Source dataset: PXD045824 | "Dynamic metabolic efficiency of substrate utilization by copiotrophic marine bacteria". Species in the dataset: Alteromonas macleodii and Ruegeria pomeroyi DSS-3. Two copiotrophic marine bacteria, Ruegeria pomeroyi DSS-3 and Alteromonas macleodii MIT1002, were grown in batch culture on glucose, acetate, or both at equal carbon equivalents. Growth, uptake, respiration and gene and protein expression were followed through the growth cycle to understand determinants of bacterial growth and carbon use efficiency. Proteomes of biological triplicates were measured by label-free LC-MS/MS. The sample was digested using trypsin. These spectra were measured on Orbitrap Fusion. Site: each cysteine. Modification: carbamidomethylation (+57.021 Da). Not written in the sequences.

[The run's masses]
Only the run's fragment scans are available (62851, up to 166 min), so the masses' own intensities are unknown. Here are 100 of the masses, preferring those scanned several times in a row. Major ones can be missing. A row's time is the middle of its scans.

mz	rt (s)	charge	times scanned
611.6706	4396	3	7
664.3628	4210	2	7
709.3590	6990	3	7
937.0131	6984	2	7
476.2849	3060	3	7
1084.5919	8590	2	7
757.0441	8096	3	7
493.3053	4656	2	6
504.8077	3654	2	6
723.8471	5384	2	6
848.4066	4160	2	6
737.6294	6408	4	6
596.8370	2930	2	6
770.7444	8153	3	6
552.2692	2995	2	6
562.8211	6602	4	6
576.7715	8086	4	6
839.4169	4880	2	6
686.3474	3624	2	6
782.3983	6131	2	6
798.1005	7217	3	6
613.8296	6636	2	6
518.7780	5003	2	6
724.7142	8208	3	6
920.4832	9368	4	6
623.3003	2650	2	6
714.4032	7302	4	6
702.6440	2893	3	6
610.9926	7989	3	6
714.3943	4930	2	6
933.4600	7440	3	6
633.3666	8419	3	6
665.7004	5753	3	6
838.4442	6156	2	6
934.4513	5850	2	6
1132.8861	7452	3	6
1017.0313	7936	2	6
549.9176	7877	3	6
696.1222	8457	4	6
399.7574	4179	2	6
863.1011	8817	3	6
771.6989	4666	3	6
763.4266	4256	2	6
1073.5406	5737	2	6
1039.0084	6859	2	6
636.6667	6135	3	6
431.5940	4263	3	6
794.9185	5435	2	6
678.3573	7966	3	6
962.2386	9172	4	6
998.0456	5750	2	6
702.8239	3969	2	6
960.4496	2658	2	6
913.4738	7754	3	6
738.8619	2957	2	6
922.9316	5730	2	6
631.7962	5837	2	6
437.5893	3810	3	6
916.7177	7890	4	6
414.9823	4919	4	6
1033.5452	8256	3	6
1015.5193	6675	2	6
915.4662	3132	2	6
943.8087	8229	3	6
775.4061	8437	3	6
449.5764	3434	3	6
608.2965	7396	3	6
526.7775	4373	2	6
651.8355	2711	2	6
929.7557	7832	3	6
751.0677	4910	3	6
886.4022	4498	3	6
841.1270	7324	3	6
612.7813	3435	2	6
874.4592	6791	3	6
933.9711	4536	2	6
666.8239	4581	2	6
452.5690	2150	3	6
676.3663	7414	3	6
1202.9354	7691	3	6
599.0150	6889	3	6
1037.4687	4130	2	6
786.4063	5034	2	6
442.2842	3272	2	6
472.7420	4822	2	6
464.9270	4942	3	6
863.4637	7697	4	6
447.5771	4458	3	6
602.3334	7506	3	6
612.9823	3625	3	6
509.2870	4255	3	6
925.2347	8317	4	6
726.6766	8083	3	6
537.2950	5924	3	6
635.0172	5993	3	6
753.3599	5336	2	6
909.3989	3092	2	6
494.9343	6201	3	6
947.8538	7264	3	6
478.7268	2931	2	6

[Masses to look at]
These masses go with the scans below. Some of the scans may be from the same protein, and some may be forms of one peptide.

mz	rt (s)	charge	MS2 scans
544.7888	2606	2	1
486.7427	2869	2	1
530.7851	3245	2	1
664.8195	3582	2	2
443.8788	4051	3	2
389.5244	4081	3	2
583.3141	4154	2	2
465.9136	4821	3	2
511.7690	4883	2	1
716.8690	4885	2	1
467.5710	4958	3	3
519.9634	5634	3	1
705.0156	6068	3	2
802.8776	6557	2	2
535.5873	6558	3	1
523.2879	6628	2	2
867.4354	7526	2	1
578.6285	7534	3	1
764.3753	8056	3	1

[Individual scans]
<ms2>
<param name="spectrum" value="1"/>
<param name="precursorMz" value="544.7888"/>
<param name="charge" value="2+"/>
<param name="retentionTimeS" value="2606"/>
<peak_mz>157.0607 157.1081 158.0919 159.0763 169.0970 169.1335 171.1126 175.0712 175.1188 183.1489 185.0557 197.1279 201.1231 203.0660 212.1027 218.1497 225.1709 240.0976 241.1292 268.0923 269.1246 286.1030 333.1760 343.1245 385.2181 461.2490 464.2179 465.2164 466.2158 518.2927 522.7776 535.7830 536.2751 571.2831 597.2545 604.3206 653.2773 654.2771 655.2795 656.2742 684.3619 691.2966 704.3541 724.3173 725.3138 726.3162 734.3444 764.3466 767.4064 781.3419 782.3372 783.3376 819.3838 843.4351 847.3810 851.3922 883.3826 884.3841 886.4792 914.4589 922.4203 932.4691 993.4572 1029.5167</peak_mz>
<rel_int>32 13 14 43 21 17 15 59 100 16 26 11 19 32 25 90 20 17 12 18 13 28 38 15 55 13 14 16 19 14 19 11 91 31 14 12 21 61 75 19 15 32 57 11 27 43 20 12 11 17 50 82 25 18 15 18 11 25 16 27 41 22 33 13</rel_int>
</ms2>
Best candidate: RIDGELTER, confident, 99%
Peak annotations: y1-H2O 157.1081 | y1-NH3 158.0919 | y1 175.1188 | b3 385.2181 | y4 518.2927 | precursor-H2O(2+) 535.7830 | precursor-NH3(2+) 536.2751 | b5 571.2831 | b6 684.3619 | y6 704.3541 | b7-H2O 767.4064 | y7 819.3838 | b8 914.4589 | y8 932.4691

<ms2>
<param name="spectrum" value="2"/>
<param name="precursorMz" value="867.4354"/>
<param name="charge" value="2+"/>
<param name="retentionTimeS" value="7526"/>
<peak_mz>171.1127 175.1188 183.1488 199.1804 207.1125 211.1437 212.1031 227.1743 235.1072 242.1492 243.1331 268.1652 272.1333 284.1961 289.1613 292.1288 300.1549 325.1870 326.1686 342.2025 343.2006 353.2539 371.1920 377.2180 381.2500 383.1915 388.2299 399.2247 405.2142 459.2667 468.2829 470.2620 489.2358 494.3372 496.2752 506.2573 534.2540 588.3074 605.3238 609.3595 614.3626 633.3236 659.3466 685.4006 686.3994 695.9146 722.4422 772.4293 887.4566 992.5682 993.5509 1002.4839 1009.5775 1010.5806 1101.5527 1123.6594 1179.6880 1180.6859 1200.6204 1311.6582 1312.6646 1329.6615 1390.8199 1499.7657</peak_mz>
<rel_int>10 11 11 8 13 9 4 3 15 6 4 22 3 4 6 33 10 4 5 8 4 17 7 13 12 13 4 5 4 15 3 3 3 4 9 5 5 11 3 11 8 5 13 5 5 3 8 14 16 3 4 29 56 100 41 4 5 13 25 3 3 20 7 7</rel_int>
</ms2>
Best candidate: YAGLEVVDDLAEAVNR, confident, 99%
Peak annotations: y1 175.1188 | a2 207.1125 | b2 235.1072 | internal-AGL 242.1492 | y2-NH3 272.1333 | y2 289.1613 | b3 292.1288 | internal-GLE 300.1549 | internal-AGLE 371.1920 | a4 377.2180 | y3 388.2299 | internal-GLEV 399.2247 | b4 405.2142 | y4 459.2667 | a5 506.2573 | b5 534.2540 | y5 588.3074 | b6 633.3236 | y6 659.3466 | y7 772.4293 | y8 887.4566 | y9 1002.4839 | y10 1101.5527 | y11 1200.6204 | y12-H2O 1311.6582 | y12-H2O isotope 1312.6646 | y12 1329.6615 | y14 1499.7657
Likely interfering peptide: LIDPLGIPNIAPLSAAR [z=2] - b2 227.1743 | b3 342.2025 | b6 609.3595 | y6 614.3626 | y7 685.4006 | b7 722.4422 | y10 1009.5775 | y12 1179.6880

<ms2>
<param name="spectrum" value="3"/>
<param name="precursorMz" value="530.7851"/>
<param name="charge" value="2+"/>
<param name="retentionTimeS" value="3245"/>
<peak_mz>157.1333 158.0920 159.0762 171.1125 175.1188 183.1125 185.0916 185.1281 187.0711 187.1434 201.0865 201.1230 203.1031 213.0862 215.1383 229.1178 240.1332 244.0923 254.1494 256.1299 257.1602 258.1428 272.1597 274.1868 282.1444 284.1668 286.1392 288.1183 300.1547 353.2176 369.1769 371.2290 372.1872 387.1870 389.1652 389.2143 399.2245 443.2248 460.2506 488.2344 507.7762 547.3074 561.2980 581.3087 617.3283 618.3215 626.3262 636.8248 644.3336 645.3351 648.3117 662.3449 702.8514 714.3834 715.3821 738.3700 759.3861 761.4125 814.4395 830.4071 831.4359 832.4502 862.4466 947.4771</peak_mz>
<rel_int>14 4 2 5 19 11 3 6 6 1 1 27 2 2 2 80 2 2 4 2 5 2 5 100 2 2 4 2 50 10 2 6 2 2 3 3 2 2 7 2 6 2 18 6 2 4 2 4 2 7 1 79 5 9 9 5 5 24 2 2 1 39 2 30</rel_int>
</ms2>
Best candidate: IDAVTTADVR, confident, 99%
Peak annotations: y1-NH3 158.0920 | internal-DA-CO 159.0762 | internal-AV 171.1125 | y1 175.1188 | internal-TT-H2O 185.0916 | internal-DA 187.0711 | a2 201.1230 | internal-TT 203.1031 | b2 229.1178 | y2-NH3 257.1602 | a3 272.1597 | y2 274.1868 | b3-H2O 282.1444 | internal-DAV 286.1392 | internal-TAD 288.1183 | b3 300.1547 | a4 371.2290 | y3-NH3 372.1872 | internal-DAVT 387.1870 | internal-TTAD 389.1652 | y3 389.2143 | b4 399.2245 | y4-NH3 443.2248 | y4 460.2506 | y5 561.2980 | y6-H2O 644.3336 | y6 662.3449 | y7 761.4125 | y8-H2O 814.4395 | y8 832.4502 | y9 947.4771

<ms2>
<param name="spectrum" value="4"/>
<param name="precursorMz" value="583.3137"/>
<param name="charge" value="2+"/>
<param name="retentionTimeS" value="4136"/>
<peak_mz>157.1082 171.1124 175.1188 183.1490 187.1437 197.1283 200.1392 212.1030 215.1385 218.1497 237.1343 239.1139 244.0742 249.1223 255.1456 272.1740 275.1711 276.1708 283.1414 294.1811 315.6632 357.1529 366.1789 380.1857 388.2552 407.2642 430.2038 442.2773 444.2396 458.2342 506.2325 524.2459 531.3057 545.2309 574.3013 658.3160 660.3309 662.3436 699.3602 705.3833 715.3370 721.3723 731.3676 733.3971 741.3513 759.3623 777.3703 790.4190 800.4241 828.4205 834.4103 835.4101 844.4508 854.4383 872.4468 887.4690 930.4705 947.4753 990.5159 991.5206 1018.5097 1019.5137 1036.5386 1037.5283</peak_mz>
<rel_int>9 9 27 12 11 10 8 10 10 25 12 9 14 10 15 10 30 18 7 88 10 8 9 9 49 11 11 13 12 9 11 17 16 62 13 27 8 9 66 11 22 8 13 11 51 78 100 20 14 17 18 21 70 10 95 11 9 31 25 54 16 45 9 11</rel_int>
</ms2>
Best candidate: ASRDDITLFK, confident, 99%
Peak annotations: y2-H2O 276.1708 | y2 294.1811 | b7(2+) 380.1857 | y3 407.2642 | b4 430.2038 | b5 545.2309 | b6 658.3160 | a7 731.3676 | b7-H2O 741.3513 | b7 759.3623 | a8 844.4508 | b8-H2O 854.4383 | b8 872.4468 | y8-NH3 990.5159 | a9 991.5206 | b9 1019.5137
Likely interfering peptide: RQFVMDLGAK [z=2] - y2 218.1497 | y3 275.1711 | y4 388.2552 | b4 531.3057 | b5 662.3436 | b6 777.3703 | b8 947.4753 | b9 1018.5097

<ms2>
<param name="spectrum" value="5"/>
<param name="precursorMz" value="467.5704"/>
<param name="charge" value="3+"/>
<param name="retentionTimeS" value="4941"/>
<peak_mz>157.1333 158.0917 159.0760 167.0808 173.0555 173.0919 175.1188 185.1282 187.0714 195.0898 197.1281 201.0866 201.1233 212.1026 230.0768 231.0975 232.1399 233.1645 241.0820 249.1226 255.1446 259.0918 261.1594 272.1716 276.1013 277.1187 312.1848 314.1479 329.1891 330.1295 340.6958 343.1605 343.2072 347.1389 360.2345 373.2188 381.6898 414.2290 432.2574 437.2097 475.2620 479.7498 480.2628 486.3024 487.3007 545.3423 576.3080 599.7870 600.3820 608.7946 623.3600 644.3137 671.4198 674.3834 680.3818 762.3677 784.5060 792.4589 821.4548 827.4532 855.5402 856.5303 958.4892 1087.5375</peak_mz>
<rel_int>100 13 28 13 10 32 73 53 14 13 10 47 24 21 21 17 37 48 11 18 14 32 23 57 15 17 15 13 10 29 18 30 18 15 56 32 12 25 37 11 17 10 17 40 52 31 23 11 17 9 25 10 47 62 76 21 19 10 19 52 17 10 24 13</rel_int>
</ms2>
Best candidate: LAEEMFGHLTPR, confident, 99%
Peak annotations: a2 157.1333 | y1-NH3 158.0917 | y1 175.1188 | b2 185.1282 | y2-NH3 255.1446 | y2 272.1716 | y5(2+) 312.1848 | internal-AEE 330.1295 | y6(2+) 340.6958 | y3 373.2188 | y7(2+) 414.2290 | y8(2+) 479.7498 | y4 486.3024 | y10-H2O(2+) 599.7870 | y10(2+) 608.7946 | y5 623.3600 | y11(2+) 644.3137 | y6 680.3818 | y7 827.4532 | y8 958.4892 | y9 1087.5375
Likely interfering peptide: SALSGMAIALPSKR [z=3] - b2 159.0760 | y4 487.3007 | y5 600.3820 | y6 671.4198 | y7 784.5060 | y8 855.5402

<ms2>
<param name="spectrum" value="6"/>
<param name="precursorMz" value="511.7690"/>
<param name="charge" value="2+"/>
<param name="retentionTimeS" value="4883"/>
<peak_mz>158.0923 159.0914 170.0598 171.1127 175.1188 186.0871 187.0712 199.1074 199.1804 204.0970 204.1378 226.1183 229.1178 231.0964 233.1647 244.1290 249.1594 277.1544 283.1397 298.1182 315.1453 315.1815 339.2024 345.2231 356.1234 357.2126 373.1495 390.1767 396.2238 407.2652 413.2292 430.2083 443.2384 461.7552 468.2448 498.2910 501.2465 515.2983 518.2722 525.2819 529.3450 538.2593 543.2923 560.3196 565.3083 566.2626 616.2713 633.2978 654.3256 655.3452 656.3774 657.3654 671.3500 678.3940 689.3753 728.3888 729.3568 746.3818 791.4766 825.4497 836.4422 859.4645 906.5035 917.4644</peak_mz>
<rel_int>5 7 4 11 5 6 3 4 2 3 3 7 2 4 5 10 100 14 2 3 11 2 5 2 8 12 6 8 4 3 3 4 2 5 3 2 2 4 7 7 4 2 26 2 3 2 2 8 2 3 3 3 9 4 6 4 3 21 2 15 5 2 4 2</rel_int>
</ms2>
Best candidate: YILDKWQG, confident, 99%
Peak annotations: Imm-W 159.0914 | y2-H2O 186.0871 | y2-NH3 187.0712 | y2 204.0970 | internal-LD 229.1178 | internal-DK 244.1290 | a2 249.1594 | b2 277.1544 | internal-WQ 315.1453 | internal-KW 315.1815 | internal-LDK 357.2126 | y3-NH3 373.1495 | y3 390.1767 | internal-DKW 430.2083 | internal-KWQ 443.2384 | y4-NH3 501.2465 | y4 518.2722 | internal-LDKW 543.2923 | y5-NH3 616.2713 | y5 633.2978 | y6-NH3 729.3568 | y6 746.3818 | y7 859.4645

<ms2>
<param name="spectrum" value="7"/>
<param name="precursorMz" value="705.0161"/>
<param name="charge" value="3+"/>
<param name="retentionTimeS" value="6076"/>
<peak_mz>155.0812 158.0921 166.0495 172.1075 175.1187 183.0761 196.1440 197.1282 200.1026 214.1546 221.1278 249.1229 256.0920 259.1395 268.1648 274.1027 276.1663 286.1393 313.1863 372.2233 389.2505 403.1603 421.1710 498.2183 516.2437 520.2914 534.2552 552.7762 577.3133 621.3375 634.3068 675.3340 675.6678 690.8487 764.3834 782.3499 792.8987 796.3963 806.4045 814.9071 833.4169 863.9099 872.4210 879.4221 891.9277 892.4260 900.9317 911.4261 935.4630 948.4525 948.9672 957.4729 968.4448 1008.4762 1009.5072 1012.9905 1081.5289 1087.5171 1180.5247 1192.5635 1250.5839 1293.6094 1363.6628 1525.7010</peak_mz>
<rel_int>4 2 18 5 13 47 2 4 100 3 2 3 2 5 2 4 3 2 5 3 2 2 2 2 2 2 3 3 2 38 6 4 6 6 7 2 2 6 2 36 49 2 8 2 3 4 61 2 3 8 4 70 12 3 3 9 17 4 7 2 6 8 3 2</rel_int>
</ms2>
Best candidate: AQIGDTFLYRDPDTMLTR, confident, 99%
Peak annotations: y1-NH3 158.0921 | a2 172.1075 | y1 175.1187 | b2-NH3 183.0761 | b2 200.1026 | internal-TF-CO 221.1278 | internal-TF 249.1229 | internal-GDT-H2O 256.0920 | y2-NH3 259.1395 | internal-GDT 274.1027 | y2 276.1663 | internal-IGD 286.1393 | b3 313.1863 | y3-NH3 372.2233 | y3 389.2505 | internal-GDTF 421.1710 | y4 520.2914 | y9(2+) 552.7762 | y5 621.3375 | y10(2+) 634.3068 | y11(2+) 690.8487 | y12(2+) 764.3834 | y13(2+) 814.9071 | y7 833.4169 | y14-NH3(2+) 863.9099 | y14(2+) 872.4210 | y15-H2O(2+) 891.9277 | y15-NH3(2+) 892.4260 | y15(2+) 900.9317 | y8 948.4525 | y16-NH3(2+) 948.9672 | y16(2+) 957.4729 | y17-NH3(2+) 1012.9905 | y9-NH3 1087.5171 | y10-NH3 1250.5839 | y11-NH3 1363.6628

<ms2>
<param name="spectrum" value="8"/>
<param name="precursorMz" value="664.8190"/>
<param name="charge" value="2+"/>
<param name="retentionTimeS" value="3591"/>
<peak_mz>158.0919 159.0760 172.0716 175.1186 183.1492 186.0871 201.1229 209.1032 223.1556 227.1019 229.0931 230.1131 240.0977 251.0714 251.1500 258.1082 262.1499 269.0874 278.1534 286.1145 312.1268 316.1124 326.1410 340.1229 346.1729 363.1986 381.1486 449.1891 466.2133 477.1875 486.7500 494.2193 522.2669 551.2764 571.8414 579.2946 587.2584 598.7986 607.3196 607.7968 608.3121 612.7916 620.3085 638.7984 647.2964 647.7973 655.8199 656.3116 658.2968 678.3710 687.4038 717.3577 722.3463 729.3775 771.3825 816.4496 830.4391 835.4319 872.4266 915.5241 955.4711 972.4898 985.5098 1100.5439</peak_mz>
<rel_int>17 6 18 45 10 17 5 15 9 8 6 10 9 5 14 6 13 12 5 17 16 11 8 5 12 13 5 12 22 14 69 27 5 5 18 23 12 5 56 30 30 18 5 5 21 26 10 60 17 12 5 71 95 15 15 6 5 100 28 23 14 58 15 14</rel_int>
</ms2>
Best candidate: NGGGAHLDLMTSR, confident, 99%
Peak annotations: y1-NH3 158.0919 | b2 172.0716 | y1 175.1186 | internal-GGA 186.0871 | internal-AH 209.1032 | internal-HL-CO 223.1556 | b3 229.0931 | internal-HL 251.1500 | y2 262.1499 | b4-NH3 269.0874 | b4 286.1145 | b5-NH3 340.1229 | y3-NH3 346.1729 | y3 363.1986 | b6-NH3 477.1875 | y8(2+) 486.7500 | y9(2+) 522.2669 | y11(2+) 579.2946 | y12-H2O(2+) 598.7986 | y5 607.3196 | y12(2+) 607.7968 | precursor-H2O(2+) 655.8199 | precursor-NH3(2+) 656.3116 | y6 722.3463 | y7 835.4319 | y8-NH3 955.4711 | y8 972.4898 | y10 1100.5439

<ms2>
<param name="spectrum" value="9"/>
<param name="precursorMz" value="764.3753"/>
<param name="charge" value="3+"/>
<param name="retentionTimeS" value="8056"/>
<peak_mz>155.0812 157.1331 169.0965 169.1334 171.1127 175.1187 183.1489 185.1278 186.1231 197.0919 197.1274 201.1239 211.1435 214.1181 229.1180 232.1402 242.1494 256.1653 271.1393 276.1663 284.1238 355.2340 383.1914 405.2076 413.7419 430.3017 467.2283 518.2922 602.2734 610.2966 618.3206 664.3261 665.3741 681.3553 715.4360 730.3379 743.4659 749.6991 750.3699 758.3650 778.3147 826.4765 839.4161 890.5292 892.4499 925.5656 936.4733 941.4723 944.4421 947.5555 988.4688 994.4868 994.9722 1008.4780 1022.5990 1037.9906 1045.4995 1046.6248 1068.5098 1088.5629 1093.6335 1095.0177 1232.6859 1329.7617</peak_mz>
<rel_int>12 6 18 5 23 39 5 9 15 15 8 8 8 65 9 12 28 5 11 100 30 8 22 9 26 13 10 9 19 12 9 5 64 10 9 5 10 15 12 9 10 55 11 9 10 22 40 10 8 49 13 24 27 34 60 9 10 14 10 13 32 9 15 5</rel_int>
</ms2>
Best candidate: not identified

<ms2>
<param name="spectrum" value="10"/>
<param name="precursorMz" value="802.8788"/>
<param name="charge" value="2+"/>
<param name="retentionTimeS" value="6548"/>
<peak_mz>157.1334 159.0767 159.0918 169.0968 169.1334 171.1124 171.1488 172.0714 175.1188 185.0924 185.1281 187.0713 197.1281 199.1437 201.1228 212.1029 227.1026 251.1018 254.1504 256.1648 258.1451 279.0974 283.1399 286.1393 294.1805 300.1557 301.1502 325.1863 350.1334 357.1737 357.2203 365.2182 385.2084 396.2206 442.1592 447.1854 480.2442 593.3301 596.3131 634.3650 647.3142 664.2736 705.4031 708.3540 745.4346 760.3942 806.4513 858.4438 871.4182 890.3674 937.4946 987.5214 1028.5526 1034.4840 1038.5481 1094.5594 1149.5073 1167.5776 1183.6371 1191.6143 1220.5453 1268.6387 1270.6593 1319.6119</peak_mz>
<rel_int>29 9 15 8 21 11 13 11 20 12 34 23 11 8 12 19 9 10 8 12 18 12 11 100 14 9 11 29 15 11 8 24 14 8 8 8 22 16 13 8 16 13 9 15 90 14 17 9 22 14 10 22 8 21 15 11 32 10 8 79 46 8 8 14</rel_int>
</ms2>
Best candidate: ADVVADYYDLDAFK, confident, 99%
Peak annotations: a2 159.0767 | b2 187.0713 | a3 258.1451 | b3 286.1393 | y2 294.1805 | internal-LDA 300.1557 | internal-ADY 350.1334 | y3 365.2182 | b4 385.2084 | internal-DYY 442.1592 | y4 480.2442 | y5 593.3301 | y6 708.3540 | y7 871.4182 | y8 1034.4840 | y9 1149.5073 | y10 1220.5453 | y11 1319.6119

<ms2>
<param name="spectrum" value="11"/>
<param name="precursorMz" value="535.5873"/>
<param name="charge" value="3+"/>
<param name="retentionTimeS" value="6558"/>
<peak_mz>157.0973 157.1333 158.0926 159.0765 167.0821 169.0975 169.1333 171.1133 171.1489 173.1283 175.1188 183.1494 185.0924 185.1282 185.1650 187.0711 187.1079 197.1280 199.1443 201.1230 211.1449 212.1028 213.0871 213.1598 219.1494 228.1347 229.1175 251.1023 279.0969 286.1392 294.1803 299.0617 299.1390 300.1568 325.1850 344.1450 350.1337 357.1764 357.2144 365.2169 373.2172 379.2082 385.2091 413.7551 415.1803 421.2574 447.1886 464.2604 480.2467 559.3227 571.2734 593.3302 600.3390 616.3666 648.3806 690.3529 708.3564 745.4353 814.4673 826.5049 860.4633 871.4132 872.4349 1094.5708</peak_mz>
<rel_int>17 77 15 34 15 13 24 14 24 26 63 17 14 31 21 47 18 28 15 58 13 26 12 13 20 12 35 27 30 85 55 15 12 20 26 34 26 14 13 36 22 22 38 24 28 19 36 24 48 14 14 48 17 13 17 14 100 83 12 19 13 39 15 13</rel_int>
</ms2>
The same neutral mass as scan 10, at another charge and at about the same time. Recurring here: scan 10's b3, b4, y2, y3, y4, y5, y6 and y7.
Best candidate: ADVVADYYDLDAFK, confident, 99%
Peak annotations: a2 159.0765 | b2 187.0711 | b3 286.1392 | y2 294.1803 | internal-LDA 300.1568 | internal-DLD 344.1450 | internal-ADY 350.1337 | a4 357.2144 | y3 365.2169 | b4 385.2091 | internal-DLDA 415.1803 | y4 480.2467 | b6 571.2734 | y5 593.3302 | y6-H2O 690.3529 | y6 708.3564 | y7 871.4132

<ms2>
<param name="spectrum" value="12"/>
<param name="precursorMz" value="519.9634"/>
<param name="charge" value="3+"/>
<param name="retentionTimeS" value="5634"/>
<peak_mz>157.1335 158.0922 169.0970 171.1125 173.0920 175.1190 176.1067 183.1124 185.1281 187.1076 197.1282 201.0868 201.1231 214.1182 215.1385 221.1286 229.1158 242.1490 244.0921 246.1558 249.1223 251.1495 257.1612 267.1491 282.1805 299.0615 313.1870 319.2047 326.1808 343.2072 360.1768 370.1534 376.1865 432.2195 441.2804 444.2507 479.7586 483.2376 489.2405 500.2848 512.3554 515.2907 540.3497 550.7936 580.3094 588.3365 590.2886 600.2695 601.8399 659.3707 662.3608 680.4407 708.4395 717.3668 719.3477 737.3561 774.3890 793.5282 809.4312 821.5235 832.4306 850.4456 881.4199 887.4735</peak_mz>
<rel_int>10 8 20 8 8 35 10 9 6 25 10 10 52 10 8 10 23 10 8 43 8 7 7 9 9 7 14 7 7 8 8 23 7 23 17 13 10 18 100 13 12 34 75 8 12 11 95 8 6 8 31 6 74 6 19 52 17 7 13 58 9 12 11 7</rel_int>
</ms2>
Best candidate: KGALAVPALFTGGEAR, confident, 99%
Peak annotations: internal-AL-CO 157.1335 | y1-NH3 158.0922 | b2-NH3 169.0970 | internal-AV 171.1125 | internal-EA-CO 173.0920 | y1 175.1190 | internal-AL 185.1281 | internal-VP 197.1282 | internal-EA 201.0868 | internal-FT-CO 221.1286 | internal-GAL 242.1490 | internal-GGE 244.0921 | y2 246.1558 | internal-FT 249.1223 | b3 257.1612 | internal-PAL 282.1805 | internal-GALA 313.1870 | b7(2+) 319.2047 | y7-H2O(2+) 360.1768 | y4 432.2195 | b5 441.2804 | y5 489.2405 | a6 512.3554 | b6 540.3497 | y11-NH3(2+) 550.7936 | y6 590.2886 | a8 680.4407 | b8 708.4395 | y7-H2O 719.3477 | y7 737.3561 | a9 793.5282 | b9 821.5235 | y8-H2O 832.4306 | y8 850.4456

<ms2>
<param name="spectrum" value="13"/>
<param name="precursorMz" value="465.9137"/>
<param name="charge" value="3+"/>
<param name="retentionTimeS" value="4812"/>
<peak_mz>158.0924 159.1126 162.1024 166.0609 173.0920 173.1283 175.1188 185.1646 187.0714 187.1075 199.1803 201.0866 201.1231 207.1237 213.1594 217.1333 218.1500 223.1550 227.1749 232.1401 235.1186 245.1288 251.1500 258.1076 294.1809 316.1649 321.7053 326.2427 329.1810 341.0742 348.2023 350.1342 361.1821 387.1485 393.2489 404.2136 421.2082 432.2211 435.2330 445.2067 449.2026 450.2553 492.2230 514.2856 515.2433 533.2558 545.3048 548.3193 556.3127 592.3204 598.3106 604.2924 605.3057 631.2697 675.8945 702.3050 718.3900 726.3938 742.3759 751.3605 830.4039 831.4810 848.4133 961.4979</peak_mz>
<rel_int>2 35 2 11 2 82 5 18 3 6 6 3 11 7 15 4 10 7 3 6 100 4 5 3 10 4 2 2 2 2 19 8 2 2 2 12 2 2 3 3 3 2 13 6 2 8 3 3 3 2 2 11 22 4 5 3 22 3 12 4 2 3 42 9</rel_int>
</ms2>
Best candidate: SIPHIPFAEGEAK, confident, 99%
Peak annotations: a2 173.1283 | b2 201.1231 | y2 218.1500 | internal-AEG 258.1076 | internal-PFA 316.1649 | y3-H2O 329.1810 | internal-IPH 348.2023 | internal-AEGE 387.1485 | y4 404.2136 | b4 435.2330 | internal-PFAE 445.2067 | y5-H2O 515.2433 | y5 533.2558 | b5 548.3193 | internal-PHIPF 592.3204 | y11(2+) 598.3106 | y6 604.2924 | internal-PFAEGE 631.2697 | y7 751.3605 | y8-H2O 830.4039 | y8 848.4133 | y9 961.4979

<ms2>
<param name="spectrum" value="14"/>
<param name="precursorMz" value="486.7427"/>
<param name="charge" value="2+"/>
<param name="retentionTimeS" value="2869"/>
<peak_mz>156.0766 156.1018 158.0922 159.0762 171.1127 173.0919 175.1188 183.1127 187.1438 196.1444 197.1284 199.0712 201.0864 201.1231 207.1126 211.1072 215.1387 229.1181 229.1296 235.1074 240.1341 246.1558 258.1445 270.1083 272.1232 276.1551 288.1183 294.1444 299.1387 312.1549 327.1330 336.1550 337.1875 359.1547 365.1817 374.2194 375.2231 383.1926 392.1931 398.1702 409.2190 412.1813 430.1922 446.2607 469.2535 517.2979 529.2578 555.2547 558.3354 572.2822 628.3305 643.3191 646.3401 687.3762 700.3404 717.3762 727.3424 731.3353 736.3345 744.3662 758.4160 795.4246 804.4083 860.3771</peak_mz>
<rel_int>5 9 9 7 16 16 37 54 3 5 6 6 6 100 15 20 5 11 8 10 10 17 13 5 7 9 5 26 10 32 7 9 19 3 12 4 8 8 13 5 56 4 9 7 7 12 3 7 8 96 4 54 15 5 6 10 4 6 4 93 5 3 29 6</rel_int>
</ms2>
Best candidate: EVTAYYAR, confident, 99%
Peak annotations: y1-NH3 158.0922 | internal-TA 173.0919 | y1 175.1188 | a2 201.1231 | internal-AY-CO 207.1126 | b2-H2O 211.1072 | b2 229.1181 | y2-NH3 229.1296 | internal-AY 235.1074 | y2 246.1558 | internal-YY-CO 299.1387 | b3-H2O 312.1549 | internal-YY 327.1330 | internal-TAY 336.1550 | b4-H2O 383.1926 | y3-NH3 392.1931 | internal-AYY 398.1702 | y3 409.2190 | y4-NH3 555.2547 | y4 572.2822 | y5 643.3191 | y6 744.3662

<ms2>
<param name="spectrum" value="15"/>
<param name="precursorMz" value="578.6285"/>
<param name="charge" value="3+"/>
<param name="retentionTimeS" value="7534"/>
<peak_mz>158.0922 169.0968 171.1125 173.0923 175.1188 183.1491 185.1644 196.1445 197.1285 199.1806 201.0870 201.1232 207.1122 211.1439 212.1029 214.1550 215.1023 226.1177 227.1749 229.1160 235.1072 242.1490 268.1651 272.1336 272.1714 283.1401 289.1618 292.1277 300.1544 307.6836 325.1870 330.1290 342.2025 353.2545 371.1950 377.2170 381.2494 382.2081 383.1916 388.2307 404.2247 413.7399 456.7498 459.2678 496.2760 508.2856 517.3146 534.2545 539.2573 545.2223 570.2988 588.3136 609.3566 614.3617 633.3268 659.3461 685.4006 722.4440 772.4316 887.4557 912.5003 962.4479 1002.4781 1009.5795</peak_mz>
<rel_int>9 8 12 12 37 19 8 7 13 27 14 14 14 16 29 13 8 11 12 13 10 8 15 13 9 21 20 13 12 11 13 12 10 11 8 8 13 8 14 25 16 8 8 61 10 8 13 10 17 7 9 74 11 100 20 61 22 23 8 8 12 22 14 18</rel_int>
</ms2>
Same neutral mass as scan 2, at another charge and at about the same time. The peaks in common include scan 2's y2, y3, y4, y5, y6, y7, y8 and y9.
Best candidate: YAGLEVVDDLAEAVNR, confident, 99%
Peak annotations: y1-NH3 158.0922 | y1 175.1188 | a2 207.1122 | b2 235.1072 | internal-AGL 242.1490 | y2-NH3 272.1336 | y2 289.1618 | b3 292.1277 | internal-GLE 300.1544 | internal-VDD 330.1290 | internal-AGLE 371.1950 | y3 388.2307 | y4 459.2678 | b5 534.2545 | y5-H2O 570.2988 | y5 588.3136 | b6 633.3268 | y6 659.3461 | y7 772.4316 | y8 887.4557 | b9 962.4479 | y9 1002.4781
Likely interfering peptide: LIDPLGIPNIAPLSAAR [z=3] - b2 227.1749 | b3 342.2025 | y4 404.2247 | b6 609.3566 | y6 614.3617 | y7 685.4006 | b7 722.4440 | y10 1009.5795

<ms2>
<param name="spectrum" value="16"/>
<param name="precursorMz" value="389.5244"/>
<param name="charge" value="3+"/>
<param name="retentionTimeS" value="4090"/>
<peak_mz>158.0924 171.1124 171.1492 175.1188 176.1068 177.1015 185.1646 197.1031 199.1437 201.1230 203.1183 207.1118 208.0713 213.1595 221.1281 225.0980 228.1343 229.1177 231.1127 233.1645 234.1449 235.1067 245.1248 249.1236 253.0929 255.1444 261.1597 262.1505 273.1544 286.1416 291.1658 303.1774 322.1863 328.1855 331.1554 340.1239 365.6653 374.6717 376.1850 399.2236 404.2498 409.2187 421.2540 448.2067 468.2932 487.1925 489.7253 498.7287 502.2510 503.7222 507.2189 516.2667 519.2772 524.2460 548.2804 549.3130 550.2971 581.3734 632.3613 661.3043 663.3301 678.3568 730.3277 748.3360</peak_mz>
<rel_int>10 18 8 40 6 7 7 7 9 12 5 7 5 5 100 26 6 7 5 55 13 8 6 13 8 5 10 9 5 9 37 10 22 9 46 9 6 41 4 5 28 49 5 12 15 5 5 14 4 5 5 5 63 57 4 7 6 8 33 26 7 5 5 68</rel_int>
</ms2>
Best candidate: GITFSHDFSR, confident, 99%
Peak annotations: y1-NH3 158.0924 | b2 171.1124 | y1 175.1188 | y2-NH3 245.1248 | y2 262.1505 | y5(2+) 331.1554 | internal-SHD 340.1239 | y6-H2O(2+) 365.6653 | y6(2+) 374.6717 | y3 409.2187 | y7(2+) 448.2067 | internal-FSHD 487.1925 | y8-H2O(2+) 489.7253 | y8(2+) 498.7287 | y4-NH3 507.2189 | y4 524.2460 | y5 661.3043 | y6-H2O 730.3277 | y6 748.3360
Likely interfering peptide: FLDIGSK [z=2] - y2 234.1449 | b2 261.1597 | y3 291.1658 | b3 376.1850 | y4 404.2498 | y5 519.2772 | y6 632.3613

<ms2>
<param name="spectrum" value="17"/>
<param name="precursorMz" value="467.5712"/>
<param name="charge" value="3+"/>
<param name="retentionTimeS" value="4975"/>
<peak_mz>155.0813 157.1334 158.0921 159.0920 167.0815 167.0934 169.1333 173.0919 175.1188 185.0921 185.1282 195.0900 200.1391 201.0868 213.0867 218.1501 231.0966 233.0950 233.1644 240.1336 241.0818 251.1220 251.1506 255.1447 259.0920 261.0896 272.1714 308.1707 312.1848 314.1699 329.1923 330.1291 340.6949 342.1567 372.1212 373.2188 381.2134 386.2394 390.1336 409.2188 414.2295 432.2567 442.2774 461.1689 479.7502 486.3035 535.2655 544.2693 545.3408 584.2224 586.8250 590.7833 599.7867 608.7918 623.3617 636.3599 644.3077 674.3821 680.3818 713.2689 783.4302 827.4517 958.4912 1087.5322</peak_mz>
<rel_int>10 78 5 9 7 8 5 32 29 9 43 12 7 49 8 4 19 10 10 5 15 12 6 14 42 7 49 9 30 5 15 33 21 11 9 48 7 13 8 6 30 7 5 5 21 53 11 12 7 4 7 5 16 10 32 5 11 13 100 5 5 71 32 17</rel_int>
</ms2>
Same precursor as scan 5. The peaks in common include scan 5's y6(2+), y7, y7(2+), y8, y8(2+), y9, y10(2+) and y11(2+).
Best candidate: LAEEMFGHLTPR, confident, 99%
Peak annotations: a2 157.1334 | y1-NH3 158.0921 | internal-AE-CO 173.0919 | y1 175.1188 | b2 185.1282 | internal-AE 201.0868 | internal-EE-CO 231.0966 | internal-EM-CO 233.0950 | internal-EE-H2O 241.0818 | internal-HL 251.1506 | y2-NH3 255.1447 | internal-EE 259.0920 | internal-EM 261.0896 | y2 272.1714 | internal-GHL 308.1707 | y5(2+) 312.1848 | b3 314.1699 | internal-AEE 330.1291 | y6(2+) 340.6949 | internal-FGH 342.1567 | internal-EEM-H2O 372.1212 | y3 373.2188 | internal-EEM 390.1336 | internal-GHLT 409.2188 | y7(2+) 414.2295 | internal-AEEM 461.1689 | y8(2+) 479.7502 | y4 486.3035 | y9-H2O(2+) 535.2655 | y9(2+) 544.2693 | y10-H2O(2+) 599.7867 | y10(2+) 608.7918 | y5 623.3617 | y11(2+) 644.3077 | y6 680.3818 | y7 827.4517 | y8 958.4912 | y9 1087.5322

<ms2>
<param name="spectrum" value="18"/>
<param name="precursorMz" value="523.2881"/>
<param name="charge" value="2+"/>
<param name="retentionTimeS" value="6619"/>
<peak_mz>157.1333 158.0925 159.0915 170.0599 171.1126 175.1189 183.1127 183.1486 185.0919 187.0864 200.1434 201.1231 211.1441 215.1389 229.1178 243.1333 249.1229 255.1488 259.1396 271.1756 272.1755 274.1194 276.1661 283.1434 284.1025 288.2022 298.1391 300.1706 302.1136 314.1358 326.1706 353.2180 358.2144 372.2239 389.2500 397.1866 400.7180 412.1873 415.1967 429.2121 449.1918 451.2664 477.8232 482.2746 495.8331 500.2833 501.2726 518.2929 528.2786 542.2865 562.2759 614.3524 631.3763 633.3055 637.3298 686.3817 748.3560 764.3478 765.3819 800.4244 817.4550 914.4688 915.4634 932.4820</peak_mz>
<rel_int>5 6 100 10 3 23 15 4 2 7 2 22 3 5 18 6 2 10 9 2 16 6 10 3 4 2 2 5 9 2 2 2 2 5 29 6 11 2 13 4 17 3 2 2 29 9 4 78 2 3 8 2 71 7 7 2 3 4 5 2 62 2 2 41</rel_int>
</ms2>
Best candidate: LDWLELTR, confident, 99%
Peak annotations: y1-NH3 158.0925 | Imm-W 159.0915 | y1 175.1189 | a2 201.1231 | internal-LT 215.1389 | b2 229.1178 | internal-LE 243.1333 | y2-NH3 259.1396 | internal-WL-CO 272.1755 | internal-DW-CO 274.1194 | y2 276.1661 | internal-WL 300.1706 | internal-DW 302.1136 | y3-NH3 372.2239 | y3 389.2500 | b3-H2O 397.1866 | y6-NH3(2+) 400.7180 | b3 415.1967 | internal-WLE 429.2121 | y4-H2O 500.2833 | y4 518.2929 | b4 528.2786 | y5-NH3 614.3524 | y5 631.3763 | y6-NH3 800.4244 | y6 817.4550 | y7-H2O 914.4688 | y7-NH3 915.4634 | y7 932.4820

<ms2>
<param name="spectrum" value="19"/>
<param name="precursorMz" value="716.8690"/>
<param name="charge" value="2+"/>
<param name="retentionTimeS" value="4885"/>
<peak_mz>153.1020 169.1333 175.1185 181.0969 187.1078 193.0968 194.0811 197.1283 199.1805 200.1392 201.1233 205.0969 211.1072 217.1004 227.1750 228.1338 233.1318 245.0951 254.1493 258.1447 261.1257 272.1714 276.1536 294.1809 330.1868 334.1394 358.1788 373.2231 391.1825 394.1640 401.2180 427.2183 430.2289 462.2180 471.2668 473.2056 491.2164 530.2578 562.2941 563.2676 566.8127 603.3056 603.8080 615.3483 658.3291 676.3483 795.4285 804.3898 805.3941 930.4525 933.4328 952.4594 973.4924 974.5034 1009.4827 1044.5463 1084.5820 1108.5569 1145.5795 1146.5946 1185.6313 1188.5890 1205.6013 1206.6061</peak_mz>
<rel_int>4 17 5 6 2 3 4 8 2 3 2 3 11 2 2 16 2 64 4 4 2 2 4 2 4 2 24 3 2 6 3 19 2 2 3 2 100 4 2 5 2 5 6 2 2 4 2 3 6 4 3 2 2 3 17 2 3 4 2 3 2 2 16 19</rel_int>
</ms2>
Best candidate: VQPVGFELTADEK, confident, 99%
Peak annotations: a2 200.1392 | b2-NH3 211.1072 | b2 228.1338 | internal-PVG 254.1493 | y2-H2O 258.1447 | y2 276.1536 | internal-GFE 334.1394 | y3 391.1825 | internal-PVGF 401.2180 | y4 462.2180 | internal-PVGFE 530.2578 | y5 563.2676 | y11(2+) 603.3056 | y11(2+) isotope 603.8080 | y6 676.3483 | y7 805.3941 | y8 952.4594 | y9 1009.4827 | y10 1108.5569 | y11-NH3 1188.5890 | y11 1205.6013 | y11 isotope 1206.6061

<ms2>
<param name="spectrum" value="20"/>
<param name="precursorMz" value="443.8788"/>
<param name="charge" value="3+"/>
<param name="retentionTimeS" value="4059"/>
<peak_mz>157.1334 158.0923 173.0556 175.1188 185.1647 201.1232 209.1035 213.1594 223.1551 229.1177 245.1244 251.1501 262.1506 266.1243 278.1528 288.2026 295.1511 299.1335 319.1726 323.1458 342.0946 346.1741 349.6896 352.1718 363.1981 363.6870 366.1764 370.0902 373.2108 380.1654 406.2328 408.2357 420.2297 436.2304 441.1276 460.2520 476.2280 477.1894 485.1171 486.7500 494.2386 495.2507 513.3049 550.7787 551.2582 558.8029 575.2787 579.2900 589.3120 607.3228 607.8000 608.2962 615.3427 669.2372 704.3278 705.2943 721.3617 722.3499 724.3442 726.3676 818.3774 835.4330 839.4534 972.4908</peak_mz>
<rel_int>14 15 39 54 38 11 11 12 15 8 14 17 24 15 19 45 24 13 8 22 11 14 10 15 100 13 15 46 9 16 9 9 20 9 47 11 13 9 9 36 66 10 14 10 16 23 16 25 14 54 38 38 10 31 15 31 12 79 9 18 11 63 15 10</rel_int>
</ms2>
Against scan 8, this peptide measures about 0.99 Da heavier. Recurring here: scan 8's y3, y5, y6, y7, y8, y8(2+), y11(2+) and y12(2+).
Best candidate: N(+0.98)GGGAHLDLMTSR, confident, 98%
Peak annotations: y1-NH3 158.0923 | b2 173.0556 | y1 175.1188 | internal-LD-CO 201.1232 | internal-AH 209.1035 | internal-HL-CO 223.1551 | internal-LD 229.1177 | y2-NH3 245.1244 | internal-HL 251.1501 | y2 262.1506 | internal-GAH 266.1243 | internal-GGAH 323.1458 | y3-NH3 346.1741 | y3 363.1981 | internal-HLD 366.1764 | y4-H2O 476.2280 | y8(2+) 486.7500 | y4 494.2386 | y10(2+) 550.7787 | y11(2+) 579.2900 | y5-H2O 589.3120 | y5 607.3228 | y12(2+) 607.8000 | y12(2+) isotope 608.2962 | b8-H2O 705.2943 | y6 722.3499 | b9-H2O 818.3774 | y7 835.4330 | y8 972.4908

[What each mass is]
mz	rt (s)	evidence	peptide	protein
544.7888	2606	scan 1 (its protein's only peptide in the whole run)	RIDGELTER	Transcriptional regulator (Q5LQ11) (rests on one peptide)
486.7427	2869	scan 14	EVTAYYAR	Peptidase, M16 family (Q5LNY3)
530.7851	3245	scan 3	IDAVTTADVR	Peptidase, M16 family (Q5LNY3)
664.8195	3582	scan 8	NGGGAHLDLMTSR	Ornithine cyclodeaminase/mu-crystallin family protein (Q5LLV0)
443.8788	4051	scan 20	N(+0.98)GGGAHLDLMTSR	Ornithine cyclodeaminase/mu-crystallin family protein (Q5LLV0)
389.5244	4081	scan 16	GITFSHDFSR	YNCE-like beta-propeller domain-containing protein (Q5LTA1)
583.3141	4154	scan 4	ASRDDITLFK	Ornithine cyclodeaminase/mu-crystallin family protein (Q5LLV0)
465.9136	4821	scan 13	SIPHIPFAEGEAK	Ornithine cyclodeaminase/mu-crystallin family protein (Q5LLV0)
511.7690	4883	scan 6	YILDKWQG	Ornithine cyclodeaminase/mu-crystallin family protein (Q5LLV0)
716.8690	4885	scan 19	VQPVGFELTADEK	YNCE-like beta-propeller domain-containing protein (Q5LTA1)
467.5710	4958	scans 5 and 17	LAEEMFGHLTPR	Peptidase, M16 family (Q5LNY3)
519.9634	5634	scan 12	KGALAVPALFTGGEAR	Peptidase, M16 family (Q5LNY3)
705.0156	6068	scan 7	AQIGDTFLYRDPDTMLTR	Ornithine cyclodeaminase/mu-crystallin family protein (Q5LLV0)
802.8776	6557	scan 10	ADVVADYYDLDAFK	Ornithine cyclodeaminase/mu-crystallin family protein (Q5LLV0)
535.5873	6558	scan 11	ADVVADYYDLDAFK	Ornithine cyclodeaminase/mu-crystallin family protein (Q5LLV0)
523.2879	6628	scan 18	LDWLELTR	Ornithine cyclodeaminase/mu-crystallin family protein (Q5LLV0)
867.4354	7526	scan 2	YAGLEVVDDLAEAVNR	Ornithine cyclodeaminase/mu-crystallin family protein (Q5LLV0)
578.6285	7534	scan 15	YAGLEVVDDLAEAVNR	Ornithine cyclodeaminase/mu-crystallin family protein (Q5LLV0)
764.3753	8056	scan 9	unassigned	-

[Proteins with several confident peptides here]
- Scans 2, 4, 6, 7, 8, 10, 11, 13, 15, 18 and 20: 8 peptides of Ornithine cyclodeaminase/mu-crystallin family protein (SPO3821, Q5LLV0). These scans cover residues 2-22, 33-50, 167-182 and 258-302 of its 302 residues.
- Scans 3, 5, 12, 14 and 17: 4 peptides of Peptidase, M16 family (SPO3070, Q5LNY3). These scans cover residues 83-90, 201-228 and 376-385 of its 420 residues.
- Scans 16 and 19: 2 peptides of YNCE-like beta-propeller domain-containing protein (SPO1513, Q5LTA1). These scans cover residues 53-62 and 225-237 of its 318 residues.